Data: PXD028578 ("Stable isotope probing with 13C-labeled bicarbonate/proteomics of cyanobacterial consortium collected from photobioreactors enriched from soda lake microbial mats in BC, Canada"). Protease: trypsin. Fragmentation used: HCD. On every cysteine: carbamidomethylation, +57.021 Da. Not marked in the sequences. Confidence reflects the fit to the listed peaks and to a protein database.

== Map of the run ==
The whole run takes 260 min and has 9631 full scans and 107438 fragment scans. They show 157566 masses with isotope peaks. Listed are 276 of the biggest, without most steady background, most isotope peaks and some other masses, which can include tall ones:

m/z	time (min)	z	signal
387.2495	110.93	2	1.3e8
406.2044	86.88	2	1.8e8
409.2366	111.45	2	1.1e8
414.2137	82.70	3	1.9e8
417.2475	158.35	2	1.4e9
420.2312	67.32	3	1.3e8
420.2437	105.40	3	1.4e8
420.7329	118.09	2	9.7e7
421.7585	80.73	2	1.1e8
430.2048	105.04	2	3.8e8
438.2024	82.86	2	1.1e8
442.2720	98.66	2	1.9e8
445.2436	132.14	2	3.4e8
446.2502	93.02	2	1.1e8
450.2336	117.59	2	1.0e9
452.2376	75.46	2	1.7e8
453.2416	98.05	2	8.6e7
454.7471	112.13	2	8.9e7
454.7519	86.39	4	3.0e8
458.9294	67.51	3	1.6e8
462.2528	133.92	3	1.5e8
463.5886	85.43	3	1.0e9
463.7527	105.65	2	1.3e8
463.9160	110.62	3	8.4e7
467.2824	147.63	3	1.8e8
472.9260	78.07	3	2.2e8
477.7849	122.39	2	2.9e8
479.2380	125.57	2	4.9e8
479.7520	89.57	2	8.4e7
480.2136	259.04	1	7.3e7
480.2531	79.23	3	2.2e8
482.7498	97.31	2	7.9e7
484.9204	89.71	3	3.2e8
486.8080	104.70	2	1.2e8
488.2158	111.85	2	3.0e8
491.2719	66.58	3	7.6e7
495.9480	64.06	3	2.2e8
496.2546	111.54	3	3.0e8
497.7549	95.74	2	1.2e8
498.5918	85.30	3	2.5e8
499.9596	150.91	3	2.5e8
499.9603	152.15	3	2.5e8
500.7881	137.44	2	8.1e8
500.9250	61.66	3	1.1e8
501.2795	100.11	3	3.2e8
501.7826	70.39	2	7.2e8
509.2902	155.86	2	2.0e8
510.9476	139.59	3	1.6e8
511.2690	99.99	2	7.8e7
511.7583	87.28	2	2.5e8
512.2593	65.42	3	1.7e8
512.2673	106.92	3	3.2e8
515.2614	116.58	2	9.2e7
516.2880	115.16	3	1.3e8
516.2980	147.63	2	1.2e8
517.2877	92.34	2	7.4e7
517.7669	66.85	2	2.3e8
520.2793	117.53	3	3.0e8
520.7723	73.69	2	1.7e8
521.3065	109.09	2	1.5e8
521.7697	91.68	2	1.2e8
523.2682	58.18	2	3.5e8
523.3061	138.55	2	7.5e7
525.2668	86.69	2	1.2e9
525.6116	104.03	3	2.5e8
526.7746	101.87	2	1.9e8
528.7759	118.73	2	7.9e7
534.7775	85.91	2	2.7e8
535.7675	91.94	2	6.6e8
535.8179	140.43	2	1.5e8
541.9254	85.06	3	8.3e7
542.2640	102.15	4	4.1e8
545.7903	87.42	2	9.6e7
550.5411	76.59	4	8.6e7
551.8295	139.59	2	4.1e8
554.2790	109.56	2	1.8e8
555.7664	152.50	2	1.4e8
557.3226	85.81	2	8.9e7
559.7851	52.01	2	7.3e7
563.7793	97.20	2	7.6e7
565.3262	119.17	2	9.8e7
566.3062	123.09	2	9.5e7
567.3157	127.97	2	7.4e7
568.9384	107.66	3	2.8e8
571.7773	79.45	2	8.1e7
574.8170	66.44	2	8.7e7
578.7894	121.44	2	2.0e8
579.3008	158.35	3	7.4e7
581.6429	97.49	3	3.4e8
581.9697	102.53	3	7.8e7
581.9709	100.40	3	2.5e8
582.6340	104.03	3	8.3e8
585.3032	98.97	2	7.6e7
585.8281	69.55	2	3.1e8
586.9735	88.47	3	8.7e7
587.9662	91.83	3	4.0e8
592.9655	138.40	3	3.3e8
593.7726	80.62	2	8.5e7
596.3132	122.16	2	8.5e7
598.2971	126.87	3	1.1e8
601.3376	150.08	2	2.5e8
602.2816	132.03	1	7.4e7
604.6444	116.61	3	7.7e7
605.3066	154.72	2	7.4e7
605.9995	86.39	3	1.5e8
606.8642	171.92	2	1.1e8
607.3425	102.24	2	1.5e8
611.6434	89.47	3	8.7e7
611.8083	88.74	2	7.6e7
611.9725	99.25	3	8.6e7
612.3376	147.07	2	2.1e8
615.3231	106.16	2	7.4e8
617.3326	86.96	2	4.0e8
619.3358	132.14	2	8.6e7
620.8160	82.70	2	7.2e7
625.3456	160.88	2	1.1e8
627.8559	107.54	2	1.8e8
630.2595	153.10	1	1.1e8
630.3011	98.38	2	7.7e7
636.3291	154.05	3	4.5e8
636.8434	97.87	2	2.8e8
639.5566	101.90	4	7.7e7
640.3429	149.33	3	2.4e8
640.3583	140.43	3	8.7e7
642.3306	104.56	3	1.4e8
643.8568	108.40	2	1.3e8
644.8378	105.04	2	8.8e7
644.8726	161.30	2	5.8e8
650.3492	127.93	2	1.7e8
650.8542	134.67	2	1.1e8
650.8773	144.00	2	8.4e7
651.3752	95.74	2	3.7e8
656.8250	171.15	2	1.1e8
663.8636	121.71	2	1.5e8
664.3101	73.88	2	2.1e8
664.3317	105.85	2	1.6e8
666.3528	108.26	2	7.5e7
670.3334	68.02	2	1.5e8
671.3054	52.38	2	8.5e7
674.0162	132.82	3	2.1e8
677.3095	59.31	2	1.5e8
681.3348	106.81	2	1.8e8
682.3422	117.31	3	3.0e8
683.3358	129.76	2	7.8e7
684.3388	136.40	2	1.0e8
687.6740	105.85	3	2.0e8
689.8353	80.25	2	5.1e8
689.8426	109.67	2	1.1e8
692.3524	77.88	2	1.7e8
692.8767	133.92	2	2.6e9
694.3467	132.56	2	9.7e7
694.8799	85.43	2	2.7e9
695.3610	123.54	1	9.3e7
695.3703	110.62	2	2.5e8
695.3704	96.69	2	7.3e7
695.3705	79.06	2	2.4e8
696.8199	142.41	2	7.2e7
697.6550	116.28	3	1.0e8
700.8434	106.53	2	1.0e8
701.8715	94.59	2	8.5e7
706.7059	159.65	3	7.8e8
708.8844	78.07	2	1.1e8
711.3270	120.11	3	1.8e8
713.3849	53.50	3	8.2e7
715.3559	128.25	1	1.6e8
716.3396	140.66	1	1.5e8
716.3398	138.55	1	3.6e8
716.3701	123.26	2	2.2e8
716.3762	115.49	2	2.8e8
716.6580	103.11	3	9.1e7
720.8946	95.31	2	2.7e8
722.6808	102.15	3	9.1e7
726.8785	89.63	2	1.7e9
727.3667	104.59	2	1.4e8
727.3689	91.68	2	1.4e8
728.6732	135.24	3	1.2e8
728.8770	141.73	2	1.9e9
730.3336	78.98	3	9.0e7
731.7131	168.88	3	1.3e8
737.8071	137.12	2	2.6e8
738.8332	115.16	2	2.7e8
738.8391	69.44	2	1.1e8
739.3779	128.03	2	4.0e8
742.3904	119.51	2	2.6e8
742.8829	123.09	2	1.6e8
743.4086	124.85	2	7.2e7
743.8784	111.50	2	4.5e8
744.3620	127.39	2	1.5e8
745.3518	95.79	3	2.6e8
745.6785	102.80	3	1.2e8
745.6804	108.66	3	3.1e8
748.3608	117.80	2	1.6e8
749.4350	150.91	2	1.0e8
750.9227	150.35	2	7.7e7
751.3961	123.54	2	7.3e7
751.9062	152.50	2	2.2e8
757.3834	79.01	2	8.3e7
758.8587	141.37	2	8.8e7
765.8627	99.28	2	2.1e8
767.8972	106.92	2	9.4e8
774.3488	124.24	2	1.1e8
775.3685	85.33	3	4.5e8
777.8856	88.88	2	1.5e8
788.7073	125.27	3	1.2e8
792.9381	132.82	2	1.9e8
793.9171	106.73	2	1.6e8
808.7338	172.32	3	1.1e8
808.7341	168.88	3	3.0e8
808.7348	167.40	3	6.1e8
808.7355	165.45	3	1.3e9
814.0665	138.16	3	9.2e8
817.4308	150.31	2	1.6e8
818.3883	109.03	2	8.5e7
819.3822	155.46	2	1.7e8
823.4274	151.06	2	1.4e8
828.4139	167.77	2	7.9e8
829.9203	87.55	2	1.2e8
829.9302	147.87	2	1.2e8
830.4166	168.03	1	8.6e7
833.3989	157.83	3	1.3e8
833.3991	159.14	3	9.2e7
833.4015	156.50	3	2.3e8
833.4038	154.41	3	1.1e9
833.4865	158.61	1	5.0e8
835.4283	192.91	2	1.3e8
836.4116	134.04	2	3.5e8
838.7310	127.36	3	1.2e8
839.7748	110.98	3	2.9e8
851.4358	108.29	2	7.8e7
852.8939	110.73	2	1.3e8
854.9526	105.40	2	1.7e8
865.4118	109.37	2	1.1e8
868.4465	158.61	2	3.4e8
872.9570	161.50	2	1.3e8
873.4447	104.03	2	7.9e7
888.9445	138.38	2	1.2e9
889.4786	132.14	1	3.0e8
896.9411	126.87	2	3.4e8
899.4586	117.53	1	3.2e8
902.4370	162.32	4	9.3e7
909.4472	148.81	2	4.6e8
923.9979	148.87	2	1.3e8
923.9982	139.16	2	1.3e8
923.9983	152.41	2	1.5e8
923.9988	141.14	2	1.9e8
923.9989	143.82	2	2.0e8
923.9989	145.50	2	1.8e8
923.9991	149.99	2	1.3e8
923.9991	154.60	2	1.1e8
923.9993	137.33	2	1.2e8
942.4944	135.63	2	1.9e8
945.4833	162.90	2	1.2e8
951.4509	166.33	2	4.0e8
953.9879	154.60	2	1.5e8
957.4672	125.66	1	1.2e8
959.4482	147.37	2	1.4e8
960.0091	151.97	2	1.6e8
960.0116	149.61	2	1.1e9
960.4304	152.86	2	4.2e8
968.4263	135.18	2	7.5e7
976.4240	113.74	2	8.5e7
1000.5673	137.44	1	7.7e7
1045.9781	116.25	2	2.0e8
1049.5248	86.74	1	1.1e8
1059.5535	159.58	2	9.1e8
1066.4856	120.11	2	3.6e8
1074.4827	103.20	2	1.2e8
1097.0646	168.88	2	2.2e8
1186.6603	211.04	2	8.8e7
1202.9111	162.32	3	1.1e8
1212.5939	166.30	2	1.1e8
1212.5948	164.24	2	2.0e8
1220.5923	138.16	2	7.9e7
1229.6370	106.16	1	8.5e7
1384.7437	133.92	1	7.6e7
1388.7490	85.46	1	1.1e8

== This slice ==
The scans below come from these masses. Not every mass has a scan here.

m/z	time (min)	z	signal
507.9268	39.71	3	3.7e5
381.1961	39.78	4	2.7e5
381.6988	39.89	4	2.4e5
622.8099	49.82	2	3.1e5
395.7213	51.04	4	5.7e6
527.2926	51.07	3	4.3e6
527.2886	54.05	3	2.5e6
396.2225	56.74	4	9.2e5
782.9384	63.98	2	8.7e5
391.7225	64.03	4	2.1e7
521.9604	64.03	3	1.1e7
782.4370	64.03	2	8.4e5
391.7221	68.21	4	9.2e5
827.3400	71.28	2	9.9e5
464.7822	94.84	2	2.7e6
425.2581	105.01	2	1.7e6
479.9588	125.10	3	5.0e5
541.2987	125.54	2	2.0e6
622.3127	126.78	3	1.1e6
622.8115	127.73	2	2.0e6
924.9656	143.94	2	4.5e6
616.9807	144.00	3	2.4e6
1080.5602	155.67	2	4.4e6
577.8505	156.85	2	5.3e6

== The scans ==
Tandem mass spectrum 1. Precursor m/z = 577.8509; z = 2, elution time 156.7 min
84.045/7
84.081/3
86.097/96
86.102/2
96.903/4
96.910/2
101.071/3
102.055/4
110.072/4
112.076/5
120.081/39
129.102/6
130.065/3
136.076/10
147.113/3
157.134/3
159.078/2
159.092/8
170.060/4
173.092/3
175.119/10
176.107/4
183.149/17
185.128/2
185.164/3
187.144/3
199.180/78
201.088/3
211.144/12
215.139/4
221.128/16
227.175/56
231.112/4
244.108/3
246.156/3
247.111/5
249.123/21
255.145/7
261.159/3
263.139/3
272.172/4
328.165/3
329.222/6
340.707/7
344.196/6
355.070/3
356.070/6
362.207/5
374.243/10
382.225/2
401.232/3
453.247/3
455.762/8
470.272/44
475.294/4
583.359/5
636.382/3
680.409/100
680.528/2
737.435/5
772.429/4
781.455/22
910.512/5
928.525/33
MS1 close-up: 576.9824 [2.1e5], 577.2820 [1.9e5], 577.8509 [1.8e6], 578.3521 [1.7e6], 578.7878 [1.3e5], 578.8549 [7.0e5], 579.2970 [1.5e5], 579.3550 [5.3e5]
Rank 1: LLFTPIPTPR
Estimated confidence: confident, 99%
Ions assigned:
- 86.097: imm. L/I
- 120.081: imm. F
- 175.119: y1
- 183.149: internal-PI-CO
- 199.180: a2
- 211.144: internal-PI
- 221.128: internal-FT-CO
- 227.175: b2
- 231.112: internal-FT-H2O
- 249.123: internal-FT
- 255.145: y2-NH3
- 261.159: internal-LF
- 272.172: y2
- 340.707: y6(2+)
- 344.196: internal-LFT-H2O
- 362.207: internal-LFT
- 374.243: b3
- 382.225: y7-H2O(2+)
- 453.247: y4-NH3
- 455.762: y8-H2O(2+)
- 470.272: y4
- 475.294: b4
- 583.359: y5
- 680.409: y6
- 781.455: y7
- 910.512: y8-H2O
- 928.525: y8

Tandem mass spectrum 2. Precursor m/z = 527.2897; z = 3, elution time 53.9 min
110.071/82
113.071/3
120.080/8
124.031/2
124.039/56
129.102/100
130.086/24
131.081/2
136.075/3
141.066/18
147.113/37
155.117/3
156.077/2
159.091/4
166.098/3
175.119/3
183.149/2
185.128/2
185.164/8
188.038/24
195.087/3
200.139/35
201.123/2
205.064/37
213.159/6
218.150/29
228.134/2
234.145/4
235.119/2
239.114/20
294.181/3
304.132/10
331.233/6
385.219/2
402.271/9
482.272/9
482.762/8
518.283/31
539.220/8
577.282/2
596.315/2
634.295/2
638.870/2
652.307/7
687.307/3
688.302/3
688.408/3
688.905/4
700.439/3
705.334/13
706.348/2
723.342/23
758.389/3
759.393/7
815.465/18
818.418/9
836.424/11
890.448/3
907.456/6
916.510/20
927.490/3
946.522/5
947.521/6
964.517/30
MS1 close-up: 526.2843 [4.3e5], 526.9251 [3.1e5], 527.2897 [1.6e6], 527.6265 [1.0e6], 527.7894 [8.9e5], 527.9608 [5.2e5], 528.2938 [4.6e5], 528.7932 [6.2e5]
Rank 1: GM(+15.99)VLAKPGTINPHTK
Estimated confidence: probable, 90%
Ions assigned:
- 110.071: imm. H
- 129.102: y1-H2O
- 130.086: y1-NH3
- 141.066: b2-CH4SO
- 147.113: y1
- 205.064: b2
- 304.132: b3
- 385.219: y3
- 482.272: y4
- 482.762: y9(2+)
- 596.315: y5
- 638.870: y12(2+)
- 688.408: y13(2+)
- 688.905: y13(2+) iso1
- 964.517: y9

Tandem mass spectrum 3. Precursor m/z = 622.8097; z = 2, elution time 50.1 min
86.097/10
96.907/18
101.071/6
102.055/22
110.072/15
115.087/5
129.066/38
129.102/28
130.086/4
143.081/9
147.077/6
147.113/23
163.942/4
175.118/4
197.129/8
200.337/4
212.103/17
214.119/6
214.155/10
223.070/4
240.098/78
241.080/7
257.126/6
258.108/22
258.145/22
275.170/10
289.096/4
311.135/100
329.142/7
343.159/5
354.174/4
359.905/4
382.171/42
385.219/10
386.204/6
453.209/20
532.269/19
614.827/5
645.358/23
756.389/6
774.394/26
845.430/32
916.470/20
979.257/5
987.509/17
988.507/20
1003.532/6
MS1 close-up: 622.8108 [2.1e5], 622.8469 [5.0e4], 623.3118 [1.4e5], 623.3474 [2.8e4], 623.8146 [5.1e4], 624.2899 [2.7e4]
Rank 1: EQAAAEIEQQK
Estimated confidence: confident, 99%
Ions assigned:
- 86.097: imm. L/I
- 101.071: imm. Q
- 102.055: a1
- 115.087: internal-AA-CO
- 129.102: y1-H2O
- 130.086: y1-NH3
- 143.081: internal-AA
- 147.113: y1
- 214.119: internal-AAA
- 240.098: b2-H2O
- 241.080: b2-NH3
- 258.108: b2
- 258.145: y2-NH3
- 275.170: y2
- 311.135: b3-H2O
- 329.142: b3
- 343.159: internal-AAAE
- 382.171: b4-H2O
- 385.219: y3-H2O
- 386.204: y3-NH3
- 453.209: b5-H2O
- 532.269: y4
- 645.358: y5
- 756.389: y6-H2O
- 774.394: y6
- 845.430: y7
- 916.470: y8
- 987.509: y9
- 988.507: y9 iso1

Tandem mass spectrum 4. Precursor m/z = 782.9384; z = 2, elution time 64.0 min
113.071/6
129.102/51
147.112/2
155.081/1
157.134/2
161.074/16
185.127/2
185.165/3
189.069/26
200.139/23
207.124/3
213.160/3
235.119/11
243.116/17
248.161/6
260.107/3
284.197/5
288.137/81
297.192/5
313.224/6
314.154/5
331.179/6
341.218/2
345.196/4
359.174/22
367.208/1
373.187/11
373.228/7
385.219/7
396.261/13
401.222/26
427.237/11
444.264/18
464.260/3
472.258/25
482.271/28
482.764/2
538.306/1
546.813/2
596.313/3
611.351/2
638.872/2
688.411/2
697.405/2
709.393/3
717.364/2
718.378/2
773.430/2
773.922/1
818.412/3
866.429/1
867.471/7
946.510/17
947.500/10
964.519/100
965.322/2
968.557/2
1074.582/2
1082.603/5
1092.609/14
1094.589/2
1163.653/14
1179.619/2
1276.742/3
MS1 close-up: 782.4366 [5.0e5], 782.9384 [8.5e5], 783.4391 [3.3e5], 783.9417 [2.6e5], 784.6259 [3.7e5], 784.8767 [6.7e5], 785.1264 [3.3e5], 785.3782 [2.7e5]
Rank 1: GMVLAKPGTINPHTK selected as M+1
Estimated confidence: confident, 99%
Ions assigned:
- 129.102: y1-H2O
- 147.112: y1
- 155.081: internal-PG
- 157.134: internal-LA-CO
- 161.074: a2
- 185.127: internal-LA
- 185.165: internal-VL-CO
- 189.069: b2
- 200.139: internal-AK
- 207.124: internal-PH-CO
- 213.160: internal-VL
- 235.119: internal-PH
- 248.161: y2
- 284.197: internal-VLA
- 288.137: b3
- 297.192: internal-AKP
- 313.224: internal-LAK
- 367.208: y3-H2O
- 373.228: a4
- 385.219: y3
- 401.222: b4
- 444.264: a5
- 464.260: y4-H2O
- 472.258: b5
- 482.271: y4
- 482.764: y9(2+)
- 546.813: y10(2+)
- 596.313: y5
- 638.872: y12(2+)
- 688.411: y13(2+)
- 697.405: b7
- 709.393: y6
- 773.430: prec-H2O(2+)
- 773.922: prec-NH3(2+)
- 867.471: y8
- 946.510: y9-H2O
- 947.500: y9-NH3
- 964.519: y9
- 968.557: b10
- 1082.603: b11
- 1092.609: y10
- 1163.653: y11
- 1276.742: y12

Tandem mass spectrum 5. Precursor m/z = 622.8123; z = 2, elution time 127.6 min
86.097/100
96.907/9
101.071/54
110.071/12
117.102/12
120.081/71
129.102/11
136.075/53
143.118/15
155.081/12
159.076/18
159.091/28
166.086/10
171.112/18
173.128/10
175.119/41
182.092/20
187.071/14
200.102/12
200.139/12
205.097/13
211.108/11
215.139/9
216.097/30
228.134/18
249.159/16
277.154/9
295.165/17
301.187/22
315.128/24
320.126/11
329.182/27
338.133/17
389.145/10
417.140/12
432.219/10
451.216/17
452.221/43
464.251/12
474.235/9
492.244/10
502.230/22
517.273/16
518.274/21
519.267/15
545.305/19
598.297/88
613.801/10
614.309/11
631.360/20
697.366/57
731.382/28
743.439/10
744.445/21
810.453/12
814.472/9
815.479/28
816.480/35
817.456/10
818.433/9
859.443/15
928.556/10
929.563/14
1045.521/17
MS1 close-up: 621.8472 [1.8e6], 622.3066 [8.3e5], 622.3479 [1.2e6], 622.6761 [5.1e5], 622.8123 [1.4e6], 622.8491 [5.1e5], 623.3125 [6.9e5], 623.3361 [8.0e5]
Rank 1: QAWQWLQER
Estimated confidence: confident, 99%
Ions assigned:
- 86.097: imm. L/I
- 101.071: a1
- 159.091: imm. W
- 175.119: y1
- 182.092: b2-H2O
- 200.102: b2
- 432.219: y3
- 545.305: y4
- 613.801: prec-H2O(2+)
- 614.309: internal-WQWL
- 731.382: y5
- 859.443: y6
- 1045.521: y7
Likely also present: DAQIAIIPSASR/2 at m/z 621.35, with b2 187.071, b3 315.128, y5 517.273, y7 743.439, y8 814.472

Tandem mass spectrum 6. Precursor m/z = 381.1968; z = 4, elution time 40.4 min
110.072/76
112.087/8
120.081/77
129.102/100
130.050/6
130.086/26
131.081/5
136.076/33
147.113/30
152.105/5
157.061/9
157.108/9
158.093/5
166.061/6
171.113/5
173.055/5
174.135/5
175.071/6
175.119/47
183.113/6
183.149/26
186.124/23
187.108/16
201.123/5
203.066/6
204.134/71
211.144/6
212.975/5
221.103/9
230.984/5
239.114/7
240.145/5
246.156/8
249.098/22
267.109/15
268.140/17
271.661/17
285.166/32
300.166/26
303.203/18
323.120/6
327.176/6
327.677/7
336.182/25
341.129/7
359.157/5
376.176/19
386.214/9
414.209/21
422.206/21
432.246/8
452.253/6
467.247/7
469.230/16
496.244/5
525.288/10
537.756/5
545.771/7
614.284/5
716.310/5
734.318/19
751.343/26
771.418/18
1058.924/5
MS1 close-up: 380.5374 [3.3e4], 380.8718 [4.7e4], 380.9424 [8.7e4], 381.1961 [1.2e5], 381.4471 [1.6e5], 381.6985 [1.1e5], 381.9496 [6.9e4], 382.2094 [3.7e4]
Rank 1: RQEAEHPIEEVGK
Estimated confidence: confident, 99%
Ions assigned:
- 110.072: imm. H
- 112.087: imm. R-NH3
- 129.102: y1-H2O
- 130.086: y1-NH3
- 147.113: y1
- 152.105: y3(2+)
- 186.124: y2-H2O
- 187.108: y2-NH3
- 204.134: y2
- 268.140: b2-NH3
- 285.166: b2
- 303.203: y3
- 376.176: b6(2+)
- 386.214: y7(2+)
- 414.209: b3
- 432.246: y4
- 469.230: internal-PIEE
- 545.771: b9(2+)
- 614.284: b5
- 734.318: b6-NH3
- 751.343: b6
- 771.418: y7

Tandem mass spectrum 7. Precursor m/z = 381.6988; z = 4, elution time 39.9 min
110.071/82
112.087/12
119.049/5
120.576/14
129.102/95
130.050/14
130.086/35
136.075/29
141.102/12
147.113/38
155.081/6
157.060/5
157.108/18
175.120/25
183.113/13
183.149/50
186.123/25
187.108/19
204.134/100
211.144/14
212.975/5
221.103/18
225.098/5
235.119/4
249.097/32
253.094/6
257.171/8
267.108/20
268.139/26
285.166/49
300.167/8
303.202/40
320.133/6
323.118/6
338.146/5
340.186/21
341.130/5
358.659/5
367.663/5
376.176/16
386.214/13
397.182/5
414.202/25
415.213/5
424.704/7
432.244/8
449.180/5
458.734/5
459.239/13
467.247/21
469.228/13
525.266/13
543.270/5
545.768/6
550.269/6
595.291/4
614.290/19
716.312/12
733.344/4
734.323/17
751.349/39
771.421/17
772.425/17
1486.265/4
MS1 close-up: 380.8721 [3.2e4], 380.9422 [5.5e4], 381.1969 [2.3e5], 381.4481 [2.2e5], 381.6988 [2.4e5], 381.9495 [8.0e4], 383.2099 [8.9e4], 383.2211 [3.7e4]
Rank 1: RQEAEHPIEEVGK selected as M+2
Estimated confidence: confident, 99%
Ions assigned:
- 110.071: imm. H
- 112.087: imm. R-NH3
- 129.102: y1-H2O
- 130.086: y1-NH3
- 147.113: y1
- 183.149: internal-PI-CO
- 186.123: y2-H2O
- 187.108: y2-NH3
- 204.134: y2
- 211.144: internal-PI
- 235.119: internal-HP
- 249.097: internal-EH-H2O
- 257.171: a2
- 267.108: internal-EH
- 268.139: b2-NH3
- 285.166: b2
- 303.202: y3
- 320.133: internal-AEH-H2O
- 338.146: internal-AEH
- 340.186: internal-PIE
- 367.663: b6-NH3(2+)
- 376.176: b6(2+)
- 386.214: y7(2+)
- 397.182: b3-NH3
- 415.213: y4-NH3
- 424.704: b7(2+)
- 432.244: y4
- 469.228: internal-PIEE
- 543.270: y5-H2O
- 545.768: b9(2+)
- 614.290: b5
- 733.344: b6-H2O
- 734.323: b6-NH3
- 751.349: b6
- 771.421: y7
- 772.425: y7 iso1

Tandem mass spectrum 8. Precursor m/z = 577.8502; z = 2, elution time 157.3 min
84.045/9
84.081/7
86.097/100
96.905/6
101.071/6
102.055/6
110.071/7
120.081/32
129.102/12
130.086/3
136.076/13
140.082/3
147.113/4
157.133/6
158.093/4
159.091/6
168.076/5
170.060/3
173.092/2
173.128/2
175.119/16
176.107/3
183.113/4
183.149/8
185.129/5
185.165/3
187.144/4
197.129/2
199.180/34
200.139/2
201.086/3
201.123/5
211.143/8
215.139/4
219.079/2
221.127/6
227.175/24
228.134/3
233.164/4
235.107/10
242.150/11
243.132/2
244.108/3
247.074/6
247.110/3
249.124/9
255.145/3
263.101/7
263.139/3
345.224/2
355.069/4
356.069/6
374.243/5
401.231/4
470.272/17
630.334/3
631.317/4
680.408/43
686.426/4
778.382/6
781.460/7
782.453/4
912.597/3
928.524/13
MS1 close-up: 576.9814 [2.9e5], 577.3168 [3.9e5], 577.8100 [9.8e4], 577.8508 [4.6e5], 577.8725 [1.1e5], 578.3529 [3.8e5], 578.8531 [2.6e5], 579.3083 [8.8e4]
Same precursor as scan 1. Shared peaks include that scan's b2, b3, y1, y4, y6, y7 and y8.
Rank 1: LLFTPIPTPR
Estimated confidence: confident, 99%
Ions assigned:
- 86.097: imm. L/I
- 120.081: imm. F
- 158.093: y1-NH3
- 175.119: y1
- 183.149: internal-PI-CO
- 199.180: a2
- 211.143: internal-PI
- 221.127: internal-FT-CO
- 227.175: b2
- 249.124: internal-FT
- 255.145: y2-NH3
- 374.243: b3
- 470.272: y4
- 680.408: y6
- 781.460: y7
- 928.524: y8

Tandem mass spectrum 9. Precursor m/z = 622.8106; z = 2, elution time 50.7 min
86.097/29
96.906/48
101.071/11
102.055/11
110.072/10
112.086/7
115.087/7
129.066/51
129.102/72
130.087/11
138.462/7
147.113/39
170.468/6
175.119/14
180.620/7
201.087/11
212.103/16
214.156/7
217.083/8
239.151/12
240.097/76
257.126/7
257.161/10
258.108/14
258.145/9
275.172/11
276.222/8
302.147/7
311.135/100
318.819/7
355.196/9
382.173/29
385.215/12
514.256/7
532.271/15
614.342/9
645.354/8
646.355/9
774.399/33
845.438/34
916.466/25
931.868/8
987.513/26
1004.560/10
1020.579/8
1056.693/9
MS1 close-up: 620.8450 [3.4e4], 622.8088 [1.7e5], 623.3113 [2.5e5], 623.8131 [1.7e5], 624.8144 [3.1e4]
The same precursor as scan 3. The peaks in common include scan 3's y1, y2, y4, y5, y6, y7, y8 and y9.
Rank 1: EQAAAEIEQQK
Estimated confidence: confident, 99%
Ions assigned:
- 86.097: imm. L/I
- 101.071: imm. Q
- 102.055: a1
- 129.102: y1-H2O
- 130.087: y1-NH3
- 147.113: y1
- 201.087: internal-AE
- 240.097: b2-H2O
- 257.126: internal-QQ
- 257.161: y2-H2O
- 258.108: b2
- 258.145: y2-NH3
- 275.172: y2
- 311.135: b3-H2O
- 382.173: b4-H2O
- 514.256: y4-H2O
- 532.271: y4
- 645.354: y5
- 774.399: y6
- 845.438: y7
- 916.466: y8
- 987.513: y9

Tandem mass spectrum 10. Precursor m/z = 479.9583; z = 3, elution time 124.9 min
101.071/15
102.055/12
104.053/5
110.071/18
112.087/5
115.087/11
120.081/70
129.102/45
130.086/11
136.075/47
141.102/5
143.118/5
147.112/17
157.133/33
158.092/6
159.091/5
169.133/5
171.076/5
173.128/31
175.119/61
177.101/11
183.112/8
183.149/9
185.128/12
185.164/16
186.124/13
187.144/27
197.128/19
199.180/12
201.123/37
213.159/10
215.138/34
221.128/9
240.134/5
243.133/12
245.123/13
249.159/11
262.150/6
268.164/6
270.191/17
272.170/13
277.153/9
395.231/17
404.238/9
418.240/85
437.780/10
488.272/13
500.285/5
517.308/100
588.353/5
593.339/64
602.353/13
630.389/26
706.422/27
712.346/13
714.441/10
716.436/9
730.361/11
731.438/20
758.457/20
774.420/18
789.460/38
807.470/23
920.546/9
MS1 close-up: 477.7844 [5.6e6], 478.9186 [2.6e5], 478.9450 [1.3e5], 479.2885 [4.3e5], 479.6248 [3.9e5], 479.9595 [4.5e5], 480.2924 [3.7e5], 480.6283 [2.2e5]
Rank 1: RLPPELTIVGVSR selected as M+1
Estimated confidence: confident, 99%
Ions assigned:
- 102.055: imm. E
- 112.087: imm. R-NH3
- 158.092: y1-NH3
- 175.119: y1
- 185.164: internal-IV-CO
- 187.144: internal-LT-CO
- 197.128: internal-LT-H2O
- 213.159: internal-IV
- 215.138: internal-LT
- 243.133: internal-EL
- 245.123: y2-NH3
- 262.150: y2
- 270.191: b2
- 395.231: b7-H2O(2+)
- 404.238: b7(2+)
- 418.240: y4
- 500.285: y5-NH3
- 517.308: y5
- 588.353: b11(2+)
- 593.339: b5
- 630.389: y6
- 706.422: b6
- 731.438: y7
- 789.460: b7-H2O
- 807.470: b7
- 920.546: b8

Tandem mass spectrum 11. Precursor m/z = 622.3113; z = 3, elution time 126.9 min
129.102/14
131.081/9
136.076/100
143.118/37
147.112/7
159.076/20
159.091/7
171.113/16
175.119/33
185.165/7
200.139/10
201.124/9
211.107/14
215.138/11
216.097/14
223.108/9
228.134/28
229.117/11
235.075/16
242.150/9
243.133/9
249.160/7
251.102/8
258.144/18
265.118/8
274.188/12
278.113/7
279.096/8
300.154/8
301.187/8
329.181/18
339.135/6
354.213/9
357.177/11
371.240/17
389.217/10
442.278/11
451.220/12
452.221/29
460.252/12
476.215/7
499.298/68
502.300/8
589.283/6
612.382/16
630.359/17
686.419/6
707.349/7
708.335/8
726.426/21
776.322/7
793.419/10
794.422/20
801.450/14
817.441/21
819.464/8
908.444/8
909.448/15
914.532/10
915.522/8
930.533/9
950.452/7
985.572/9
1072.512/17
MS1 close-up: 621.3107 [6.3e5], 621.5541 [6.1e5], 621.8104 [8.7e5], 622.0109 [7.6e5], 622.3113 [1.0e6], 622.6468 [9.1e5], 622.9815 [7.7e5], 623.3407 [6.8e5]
Rank 1: SM(+15.99)LQQGDLSYNLGAPVR
Estimated confidence: confident, 99%
Ions assigned:
- 136.076: imm. Y
- 175.119: y1
- 235.075: b2
- 242.150: internal-LGA
- 274.188: y2
- 354.213: y3-NH3
- 371.240: y3
- 442.278: y4
- 476.215: b4
- 499.298: y5
- 612.382: y6
- 726.426: y7
- 776.322: b7

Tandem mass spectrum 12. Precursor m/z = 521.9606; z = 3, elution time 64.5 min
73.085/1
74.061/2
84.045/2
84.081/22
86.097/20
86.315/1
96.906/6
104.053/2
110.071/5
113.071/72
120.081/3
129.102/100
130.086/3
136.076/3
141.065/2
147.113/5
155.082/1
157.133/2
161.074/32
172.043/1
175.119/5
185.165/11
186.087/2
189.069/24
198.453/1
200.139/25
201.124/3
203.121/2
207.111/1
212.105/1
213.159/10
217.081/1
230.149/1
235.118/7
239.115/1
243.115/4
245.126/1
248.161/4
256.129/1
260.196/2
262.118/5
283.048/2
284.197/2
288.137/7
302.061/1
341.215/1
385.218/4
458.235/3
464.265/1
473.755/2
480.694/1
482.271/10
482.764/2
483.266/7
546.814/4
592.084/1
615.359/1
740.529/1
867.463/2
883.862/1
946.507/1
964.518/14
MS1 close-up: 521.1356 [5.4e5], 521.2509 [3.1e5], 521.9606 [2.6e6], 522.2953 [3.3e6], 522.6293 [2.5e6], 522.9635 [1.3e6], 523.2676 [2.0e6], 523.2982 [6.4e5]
Relative to scan 2, this peptide measures about 15.99 Da lighter. Recurring here: that scan's y1, y3, y4, y9 and y9(2+). Moved by the same mass: that scan's b3 to 288.137.
Rank 1: GMVLAKPGTINPHTK
Estimated confidence: confident, 99%
Ions assigned:
- 74.061: y1(2+)
- 84.081: imm. K-NH3
- 86.097: imm. L/I
- 104.053: imm. M
- 110.071: imm. H
- 129.102: y1-H2O
- 130.086: y1-NH3
- 147.113: y1
- 161.074: a2
- 189.069: b2
- 230.149: y2-H2O
- 248.161: y2
- 256.129: internal-PGT
- 284.197: internal-VLA
- 288.137: b3
- 385.218: y3
- 464.265: y4-H2O
- 473.755: y9-H2O(2+)
- 482.271: y4
- 482.764: y9(2+)
- 546.814: y10(2+)
- 867.463: y8
- 946.507: y9-H2O
- 964.518: y9

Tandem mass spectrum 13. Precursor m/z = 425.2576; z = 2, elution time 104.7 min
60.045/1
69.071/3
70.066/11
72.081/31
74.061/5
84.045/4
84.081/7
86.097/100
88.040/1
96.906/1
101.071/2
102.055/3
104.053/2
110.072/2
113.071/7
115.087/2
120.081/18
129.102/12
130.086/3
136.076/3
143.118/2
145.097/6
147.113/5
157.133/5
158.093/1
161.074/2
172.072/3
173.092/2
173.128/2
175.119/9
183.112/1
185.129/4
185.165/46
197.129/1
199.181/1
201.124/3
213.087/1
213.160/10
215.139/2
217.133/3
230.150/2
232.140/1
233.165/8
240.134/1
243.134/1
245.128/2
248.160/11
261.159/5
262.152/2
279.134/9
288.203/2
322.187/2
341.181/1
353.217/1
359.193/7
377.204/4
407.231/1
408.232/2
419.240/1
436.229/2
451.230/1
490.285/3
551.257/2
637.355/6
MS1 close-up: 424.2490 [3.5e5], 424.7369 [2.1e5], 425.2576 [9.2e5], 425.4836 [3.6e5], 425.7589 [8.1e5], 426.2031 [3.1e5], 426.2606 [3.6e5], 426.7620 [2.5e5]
Rank 1: unassigned

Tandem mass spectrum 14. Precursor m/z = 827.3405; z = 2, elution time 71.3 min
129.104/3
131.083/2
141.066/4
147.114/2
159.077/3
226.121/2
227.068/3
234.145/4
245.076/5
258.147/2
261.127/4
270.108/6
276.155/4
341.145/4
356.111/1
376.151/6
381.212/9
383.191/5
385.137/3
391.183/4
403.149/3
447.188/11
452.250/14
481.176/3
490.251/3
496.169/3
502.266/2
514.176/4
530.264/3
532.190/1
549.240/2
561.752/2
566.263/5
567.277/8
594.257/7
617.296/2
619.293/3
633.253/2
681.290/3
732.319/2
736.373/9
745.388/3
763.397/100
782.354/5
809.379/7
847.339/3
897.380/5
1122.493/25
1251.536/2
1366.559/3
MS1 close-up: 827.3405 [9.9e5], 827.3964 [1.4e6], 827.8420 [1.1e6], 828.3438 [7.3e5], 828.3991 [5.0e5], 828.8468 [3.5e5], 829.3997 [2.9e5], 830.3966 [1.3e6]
Rank 1: GTEDEPQDYEVDEK
Estimated confidence: confident, 99%
Ions assigned:
- 129.104: y1-H2O
- 131.083: a2
- 141.066: b2-H2O
- 147.114: y1
- 159.077: b2
- 258.147: y2-H2O
- 270.108: b3-H2O
- 276.155: y2
- 341.145: internal-PQD
- 385.137: b4-H2O
- 391.183: y3
- 403.149: b4
- 490.251: y4
- 514.176: b5-H2O
- 532.190: b5
- 561.752: y9(2+)
- 619.293: y5
- 633.253: internal-PQDYE
- 732.319: internal-PQDYEV
- 782.354: y6
- 897.380: y7
- 1122.493: y9
- 1251.536: y10
- 1366.559: y11

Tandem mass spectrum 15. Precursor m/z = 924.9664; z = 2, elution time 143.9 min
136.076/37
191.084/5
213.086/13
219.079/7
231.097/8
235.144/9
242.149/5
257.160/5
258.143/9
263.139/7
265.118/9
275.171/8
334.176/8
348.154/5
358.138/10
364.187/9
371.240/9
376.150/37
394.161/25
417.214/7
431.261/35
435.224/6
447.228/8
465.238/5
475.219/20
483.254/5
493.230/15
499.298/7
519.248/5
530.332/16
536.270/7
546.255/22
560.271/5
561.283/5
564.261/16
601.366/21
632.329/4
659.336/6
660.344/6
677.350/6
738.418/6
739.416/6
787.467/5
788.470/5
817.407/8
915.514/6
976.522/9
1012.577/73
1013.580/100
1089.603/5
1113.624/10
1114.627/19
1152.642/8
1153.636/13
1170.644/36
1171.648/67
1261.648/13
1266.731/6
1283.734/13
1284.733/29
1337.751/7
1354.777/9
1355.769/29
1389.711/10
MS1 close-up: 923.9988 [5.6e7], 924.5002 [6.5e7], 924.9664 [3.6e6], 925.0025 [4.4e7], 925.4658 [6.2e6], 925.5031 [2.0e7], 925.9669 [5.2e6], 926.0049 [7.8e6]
Relative to scan 11, the neutral mass is about 15.99 Da lighter. The peaks in common include that scan's y3 and y5. Moved by the same mass: that scan's b2 to 219.079.
Rank 1: SMLQQGDLSYNLGAPVR
Estimated confidence: probable, 90%
Ions assigned:
- 136.076: imm. Y
- 191.084: a2
- 219.079: b2
- 257.160: y2-NH3
- 371.240: y3
- 499.298: y5
- 976.522: y9
- 1089.603: y10
- 1261.648: y12
- 1389.711: y13
Likely also present: ETYVALGTPGASVAVGVQK/2 at m/z 924.00, with b2 231.097, y2 275.171, b3 394.161, y4 431.261, b4 493.230, y5 530.332, b5 564.261, y6 601.366, b6 677.350, y8 787.467, y11 1012.577, y12 1113.624, y13 1170.644, y14 1283.734

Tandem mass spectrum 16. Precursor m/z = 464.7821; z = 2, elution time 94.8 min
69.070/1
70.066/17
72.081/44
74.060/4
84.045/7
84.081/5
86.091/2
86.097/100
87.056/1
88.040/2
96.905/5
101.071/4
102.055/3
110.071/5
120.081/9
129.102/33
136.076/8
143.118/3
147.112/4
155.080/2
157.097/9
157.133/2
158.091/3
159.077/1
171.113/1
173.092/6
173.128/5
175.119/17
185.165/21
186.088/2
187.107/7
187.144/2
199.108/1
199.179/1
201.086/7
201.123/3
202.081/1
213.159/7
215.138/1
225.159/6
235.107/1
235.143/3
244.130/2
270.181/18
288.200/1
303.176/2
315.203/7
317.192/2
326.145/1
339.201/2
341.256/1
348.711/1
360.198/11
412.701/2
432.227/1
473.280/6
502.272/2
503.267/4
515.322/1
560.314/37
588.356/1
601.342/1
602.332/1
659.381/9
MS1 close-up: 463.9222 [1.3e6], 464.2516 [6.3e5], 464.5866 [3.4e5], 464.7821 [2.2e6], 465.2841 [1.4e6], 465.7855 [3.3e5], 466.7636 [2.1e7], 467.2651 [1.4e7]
Rank 1: GVLVSIGQR
Estimated confidence: confident, 99%
Ions assigned:
- 72.081: imm. V
- 84.045: imm. Q-NH3
- 86.097: imm. L/I
- 101.071: imm. Q
- 129.102: a2
- 143.118: internal-IG-CO
- 157.097: b2
- 158.091: y1-NH3
- 171.113: internal-IG
- 173.128: internal-SI-CO
- 175.119: y1
- 185.165: internal-VL-CO
- 186.088: internal-GQ
- 187.107: internal-VS
- 201.123: internal-SI
- 213.159: internal-VL
- 270.181: b3
- 303.176: y2
- 360.198: y3
- 473.280: y4
- 560.314: y5
- 659.381: y6

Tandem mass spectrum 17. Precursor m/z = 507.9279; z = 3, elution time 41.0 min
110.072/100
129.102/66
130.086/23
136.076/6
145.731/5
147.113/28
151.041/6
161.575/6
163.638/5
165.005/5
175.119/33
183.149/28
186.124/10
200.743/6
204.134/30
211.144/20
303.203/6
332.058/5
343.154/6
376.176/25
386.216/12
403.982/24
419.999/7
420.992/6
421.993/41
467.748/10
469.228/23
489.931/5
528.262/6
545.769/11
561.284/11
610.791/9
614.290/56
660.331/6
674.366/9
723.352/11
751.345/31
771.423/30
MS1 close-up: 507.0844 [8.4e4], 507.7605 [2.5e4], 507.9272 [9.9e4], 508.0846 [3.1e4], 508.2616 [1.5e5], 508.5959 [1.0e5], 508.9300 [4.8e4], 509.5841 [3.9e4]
Same neutral mass as scan 6, in a different charge state. The peaks in common include that scan's b6, b6(2+), b9(2+), y1, y2, y3, y7 and y7(2+).
Rank 1: RQEAEHPIEEVGK
Estimated confidence: confident, 99%
Ions assigned:
- 110.072: imm. H
- 129.102: y1-H2O
- 130.086: y1-NH3
- 147.113: y1
- 183.149: internal-PI-CO
- 186.124: y2-H2O
- 204.134: y2
- 211.144: internal-PI
- 303.203: y3
- 376.176: b6(2+)
- 386.216: y7(2+)
- 469.228: internal-PIEE
- 545.769: b9(2+)
- 561.284: y5
- 610.791: y11-NH3(2+)
- 614.290: b5
- 674.366: y6
- 723.352: a6
- 751.345: b6
- 771.423: y7

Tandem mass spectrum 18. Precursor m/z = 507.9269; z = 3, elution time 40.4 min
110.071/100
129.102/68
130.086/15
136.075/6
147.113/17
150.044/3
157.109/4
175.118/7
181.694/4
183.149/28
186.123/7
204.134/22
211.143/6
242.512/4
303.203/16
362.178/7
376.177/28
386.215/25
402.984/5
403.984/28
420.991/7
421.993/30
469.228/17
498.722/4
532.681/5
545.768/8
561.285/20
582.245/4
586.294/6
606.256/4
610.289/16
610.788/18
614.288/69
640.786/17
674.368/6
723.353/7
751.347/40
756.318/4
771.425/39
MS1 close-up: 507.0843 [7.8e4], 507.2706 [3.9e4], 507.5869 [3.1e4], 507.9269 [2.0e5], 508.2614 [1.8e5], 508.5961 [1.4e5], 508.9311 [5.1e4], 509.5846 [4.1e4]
Same neutral mass as scan 6, in a different charge state and at about the same time. Recurring here: that scan's b6, b6(2+), b9(2+), y1, y2, y3, y7 and y7(2+).
Rank 1: RQEAEHPIEEVGK
Estimated confidence: confident, 99%
Ions assigned:
- 110.071: imm. H
- 129.102: y1-H2O
- 130.086: y1-NH3
- 147.113: y1
- 183.149: internal-PI-CO
- 186.123: y2-H2O
- 204.134: y2
- 211.143: internal-PI
- 303.203: y3
- 376.177: b6(2+)
- 386.215: y7(2+)
- 469.228: internal-PIEE
- 545.768: b9(2+)
- 561.285: y5
- 586.294: a5
- 610.289: b10(2+)
- 610.788: y11-NH3(2+)
- 614.288: b5
- 674.368: y6
- 723.353: a6
- 751.347: b6
- 771.425: y7

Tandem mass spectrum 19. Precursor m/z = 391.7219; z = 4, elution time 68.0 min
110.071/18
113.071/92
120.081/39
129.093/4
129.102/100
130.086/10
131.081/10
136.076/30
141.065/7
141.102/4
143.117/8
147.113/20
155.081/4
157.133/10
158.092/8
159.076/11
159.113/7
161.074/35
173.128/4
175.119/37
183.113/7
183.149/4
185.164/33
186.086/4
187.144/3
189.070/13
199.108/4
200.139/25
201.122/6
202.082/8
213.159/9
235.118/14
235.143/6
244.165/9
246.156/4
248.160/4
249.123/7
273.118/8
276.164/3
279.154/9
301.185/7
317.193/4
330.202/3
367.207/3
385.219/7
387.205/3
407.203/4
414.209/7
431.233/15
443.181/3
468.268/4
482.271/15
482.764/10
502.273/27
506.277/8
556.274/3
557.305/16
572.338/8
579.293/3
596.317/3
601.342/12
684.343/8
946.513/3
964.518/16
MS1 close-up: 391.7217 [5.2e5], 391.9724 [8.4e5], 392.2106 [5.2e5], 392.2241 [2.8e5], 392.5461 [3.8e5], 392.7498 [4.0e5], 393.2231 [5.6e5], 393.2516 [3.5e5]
Same neutral mass as scan 12, at another charge, but 4 min later. The peaks in common include that scan's b2, y1, y2, y3, y4, y9 and y9(2+).
Rank 1: GMVLAKPGTINPHTK
Estimated confidence: confident, 99%
Ions assigned:
- 110.071: imm. H
- 129.102: y1-H2O
- 130.086: y1-NH3
- 147.113: y1
- 161.074: a2
- 189.070: b2
- 248.160: y2
- 367.207: y3-H2O
- 385.219: y3
- 482.271: y4
- 482.764: y9(2+)
- 579.293: y5-NH3
- 596.317: y5
- 946.513: y9-H2O
- 964.518: y9

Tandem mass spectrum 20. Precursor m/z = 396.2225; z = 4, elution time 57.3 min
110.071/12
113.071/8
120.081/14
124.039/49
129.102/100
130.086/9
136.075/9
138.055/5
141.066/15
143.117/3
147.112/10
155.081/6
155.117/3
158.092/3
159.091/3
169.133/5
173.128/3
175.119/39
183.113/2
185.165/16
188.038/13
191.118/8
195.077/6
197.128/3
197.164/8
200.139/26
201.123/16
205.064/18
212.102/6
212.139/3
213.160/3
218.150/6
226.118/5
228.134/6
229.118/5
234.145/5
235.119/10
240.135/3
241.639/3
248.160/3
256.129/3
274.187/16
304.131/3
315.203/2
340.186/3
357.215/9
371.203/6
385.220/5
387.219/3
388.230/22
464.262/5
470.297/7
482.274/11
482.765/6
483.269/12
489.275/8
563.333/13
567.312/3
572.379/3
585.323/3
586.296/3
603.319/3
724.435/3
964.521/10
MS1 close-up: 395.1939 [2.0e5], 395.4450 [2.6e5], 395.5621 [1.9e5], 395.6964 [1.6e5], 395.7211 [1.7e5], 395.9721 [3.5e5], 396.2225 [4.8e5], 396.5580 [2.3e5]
Rank 1: GM(+15.99)VLAKPGTINPHTK selected as M+2
Estimated confidence: probable, 90%
Ions assigned:
- 110.071: imm. H
- 129.102: y1-H2O
- 130.086: y1-NH3
- 141.066: b2-CH4SO
- 147.112: y1
- 205.064: b2
- 240.135: b3-CH4SO
- 241.639: y4(2+)
- 248.160: y2
- 304.131: b3
- 385.220: y3
- 464.262: y4-H2O
- 482.274: y4
- 482.765: y9(2+)
- 483.269: y9(2+) iso1
- 964.521: y9

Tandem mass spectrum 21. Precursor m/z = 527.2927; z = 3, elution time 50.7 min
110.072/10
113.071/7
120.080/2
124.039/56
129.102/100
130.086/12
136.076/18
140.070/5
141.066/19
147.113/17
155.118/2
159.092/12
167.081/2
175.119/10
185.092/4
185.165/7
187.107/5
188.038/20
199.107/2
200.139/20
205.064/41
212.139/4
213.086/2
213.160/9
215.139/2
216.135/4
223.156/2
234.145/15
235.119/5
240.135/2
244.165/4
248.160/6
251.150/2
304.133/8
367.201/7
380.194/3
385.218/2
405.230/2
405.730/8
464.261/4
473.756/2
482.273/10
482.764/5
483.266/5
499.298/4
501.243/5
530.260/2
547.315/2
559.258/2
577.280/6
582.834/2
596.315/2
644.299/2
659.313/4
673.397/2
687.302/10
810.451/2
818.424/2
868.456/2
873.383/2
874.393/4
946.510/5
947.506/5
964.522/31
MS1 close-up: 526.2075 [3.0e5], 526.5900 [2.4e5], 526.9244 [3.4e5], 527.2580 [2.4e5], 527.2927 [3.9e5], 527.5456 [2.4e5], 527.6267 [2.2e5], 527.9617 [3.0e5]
Same precursor as scan 2, but 3 min earlier. The peaks in common include scan 2's b2, b3, y1, y3, y4, y5, y9 and y9(2+).
Rank 1: GM(+15.99)VLAKPGTINPHTK
Estimated confidence: confident, 99%
Ions assigned:
- 110.072: imm. H
- 129.102: y1-H2O
- 130.086: y1-NH3
- 141.066: b2-CH4SO
- 147.113: y1
- 205.064: b2
- 240.135: b3-CH4SO
- 248.160: y2
- 304.133: b3
- 385.218: y3
- 405.730: y7(2+)
- 464.261: y4-H2O
- 473.756: y9-H2O(2+)
- 482.273: y4
- 482.764: y9(2+)
- 483.266: y9(2+) iso1
- 596.315: y5
- 810.451: y7
- 946.510: y9-H2O
- 947.506: y9-H2O iso1
- 964.522: y9

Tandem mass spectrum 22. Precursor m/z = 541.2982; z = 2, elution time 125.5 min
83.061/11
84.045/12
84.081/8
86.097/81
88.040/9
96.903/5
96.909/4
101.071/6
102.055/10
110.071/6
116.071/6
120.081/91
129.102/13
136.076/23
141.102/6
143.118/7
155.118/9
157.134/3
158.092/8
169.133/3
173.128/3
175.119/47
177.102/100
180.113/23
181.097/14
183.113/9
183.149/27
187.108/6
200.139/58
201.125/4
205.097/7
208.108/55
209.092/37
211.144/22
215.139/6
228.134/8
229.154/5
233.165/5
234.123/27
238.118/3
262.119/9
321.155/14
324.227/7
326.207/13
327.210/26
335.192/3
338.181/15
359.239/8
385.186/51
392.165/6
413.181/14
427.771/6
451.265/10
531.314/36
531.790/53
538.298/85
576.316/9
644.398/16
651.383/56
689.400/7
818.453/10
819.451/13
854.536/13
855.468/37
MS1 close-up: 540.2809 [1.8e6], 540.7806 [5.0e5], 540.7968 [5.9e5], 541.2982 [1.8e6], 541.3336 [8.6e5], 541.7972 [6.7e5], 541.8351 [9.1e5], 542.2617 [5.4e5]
Rank 1: QPGFISLYR selected as M+1
Estimated confidence: confident, 99%
Ions assigned:
- 84.045: imm. Q-NH3
- 86.097: imm. L/I
- 101.071: a1
- 120.081: imm. F
- 136.076: imm. Y
- 158.092: y1-NH3
- 173.128: internal-IS-CO
- 175.119: y1
- 177.102: internal-GF-CO
- 183.113: internal-IS-H2O
- 201.125: internal-IS
- 205.097: internal-GF
- 208.108: b2-H2O
- 209.092: b2-NH3
- 321.155: y2-NH3
- 338.181: y2
- 413.181: b4-NH3
- 451.265: y3
- 531.790: prec-H2O(2+)
- 538.298: y4
- 651.383: y5
- 855.468: y7

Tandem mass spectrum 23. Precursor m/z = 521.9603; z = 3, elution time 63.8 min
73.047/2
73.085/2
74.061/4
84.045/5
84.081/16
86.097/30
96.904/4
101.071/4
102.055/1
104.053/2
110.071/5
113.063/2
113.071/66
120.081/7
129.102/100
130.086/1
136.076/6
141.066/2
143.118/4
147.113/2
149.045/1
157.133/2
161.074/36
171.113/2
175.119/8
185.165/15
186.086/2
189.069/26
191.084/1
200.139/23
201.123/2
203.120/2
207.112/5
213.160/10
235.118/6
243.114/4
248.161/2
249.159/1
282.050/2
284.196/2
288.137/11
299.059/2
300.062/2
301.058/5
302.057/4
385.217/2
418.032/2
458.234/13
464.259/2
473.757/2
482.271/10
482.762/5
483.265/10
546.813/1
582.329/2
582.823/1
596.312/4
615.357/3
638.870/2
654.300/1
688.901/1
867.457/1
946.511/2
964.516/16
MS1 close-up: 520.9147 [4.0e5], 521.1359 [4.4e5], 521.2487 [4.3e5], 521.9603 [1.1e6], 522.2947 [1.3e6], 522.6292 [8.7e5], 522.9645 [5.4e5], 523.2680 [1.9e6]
The same neutral mass as scan 19, at another charge, but 4 min earlier. Shared peaks include that scan's b2, y1, y2, y3, y4, y5, y9 and y9(2+).
Rank 1: GMVLAKPGTINPHTK
Estimated confidence: confident, 99%
Ions assigned:
- 74.061: y1(2+)
- 84.081: imm. K-NH3
- 86.097: imm. L/I
- 104.053: imm. M
- 110.071: imm. H
- 129.102: y1-H2O
- 130.086: y1-NH3
- 147.113: y1
- 161.074: a2
- 189.069: b2
- 248.161: y2
- 284.196: internal-VLA
- 288.137: b3
- 385.217: y3
- 464.259: y4-H2O
- 473.757: y9-H2O(2+)
- 482.271: y4
- 482.762: y9(2+)
- 546.813: y10(2+)
- 582.329: y11(2+)
- 596.312: y5
- 638.870: y12(2+)
- 867.457: y8
- 946.511: y9-H2O
- 964.516: y9

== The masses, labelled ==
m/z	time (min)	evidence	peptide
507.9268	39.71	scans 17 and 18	RQEAEHPIEEVGK
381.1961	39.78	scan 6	RQEAEHPIEEVGK
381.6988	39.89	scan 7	RQEAEHPIEEVGK selected as M+2
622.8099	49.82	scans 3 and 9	EQAAAEIEQQK
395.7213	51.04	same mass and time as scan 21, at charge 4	GM(+15.99)VLAKPGTINPHTK
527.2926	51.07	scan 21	GM(+15.99)VLAKPGTINPHTK
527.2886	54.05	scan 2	GM(+15.99)VLAKPGTINPHTK
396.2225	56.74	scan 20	GM(+15.99)VLAKPGTINPHTK selected as M+2
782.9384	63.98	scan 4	GMVLAKPGTINPHTK selected as M+1
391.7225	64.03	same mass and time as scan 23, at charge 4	GMVLAKPGTINPHTK
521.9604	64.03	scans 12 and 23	GMVLAKPGTINPHTK
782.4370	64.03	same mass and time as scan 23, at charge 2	GMVLAKPGTINPHTK
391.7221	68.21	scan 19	GMVLAKPGTINPHTK
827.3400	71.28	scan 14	GTEDEPQDYEVDEK
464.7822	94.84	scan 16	GVLVSIGQR
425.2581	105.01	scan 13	not assigned
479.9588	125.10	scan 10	RLPPELTIVGVSR selected as M+1
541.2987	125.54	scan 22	QPGFISLYR selected as M+1
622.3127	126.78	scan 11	SM(+15.99)LQQGDLSYNLGAPVR
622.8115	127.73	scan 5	QAWQWLQER
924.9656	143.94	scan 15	SMLQQGDLSYNLGAPVR
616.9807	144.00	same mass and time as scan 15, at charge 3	SMLQQGDLSYNLGAPVR
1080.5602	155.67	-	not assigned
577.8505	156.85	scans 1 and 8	LLFTPIPTPR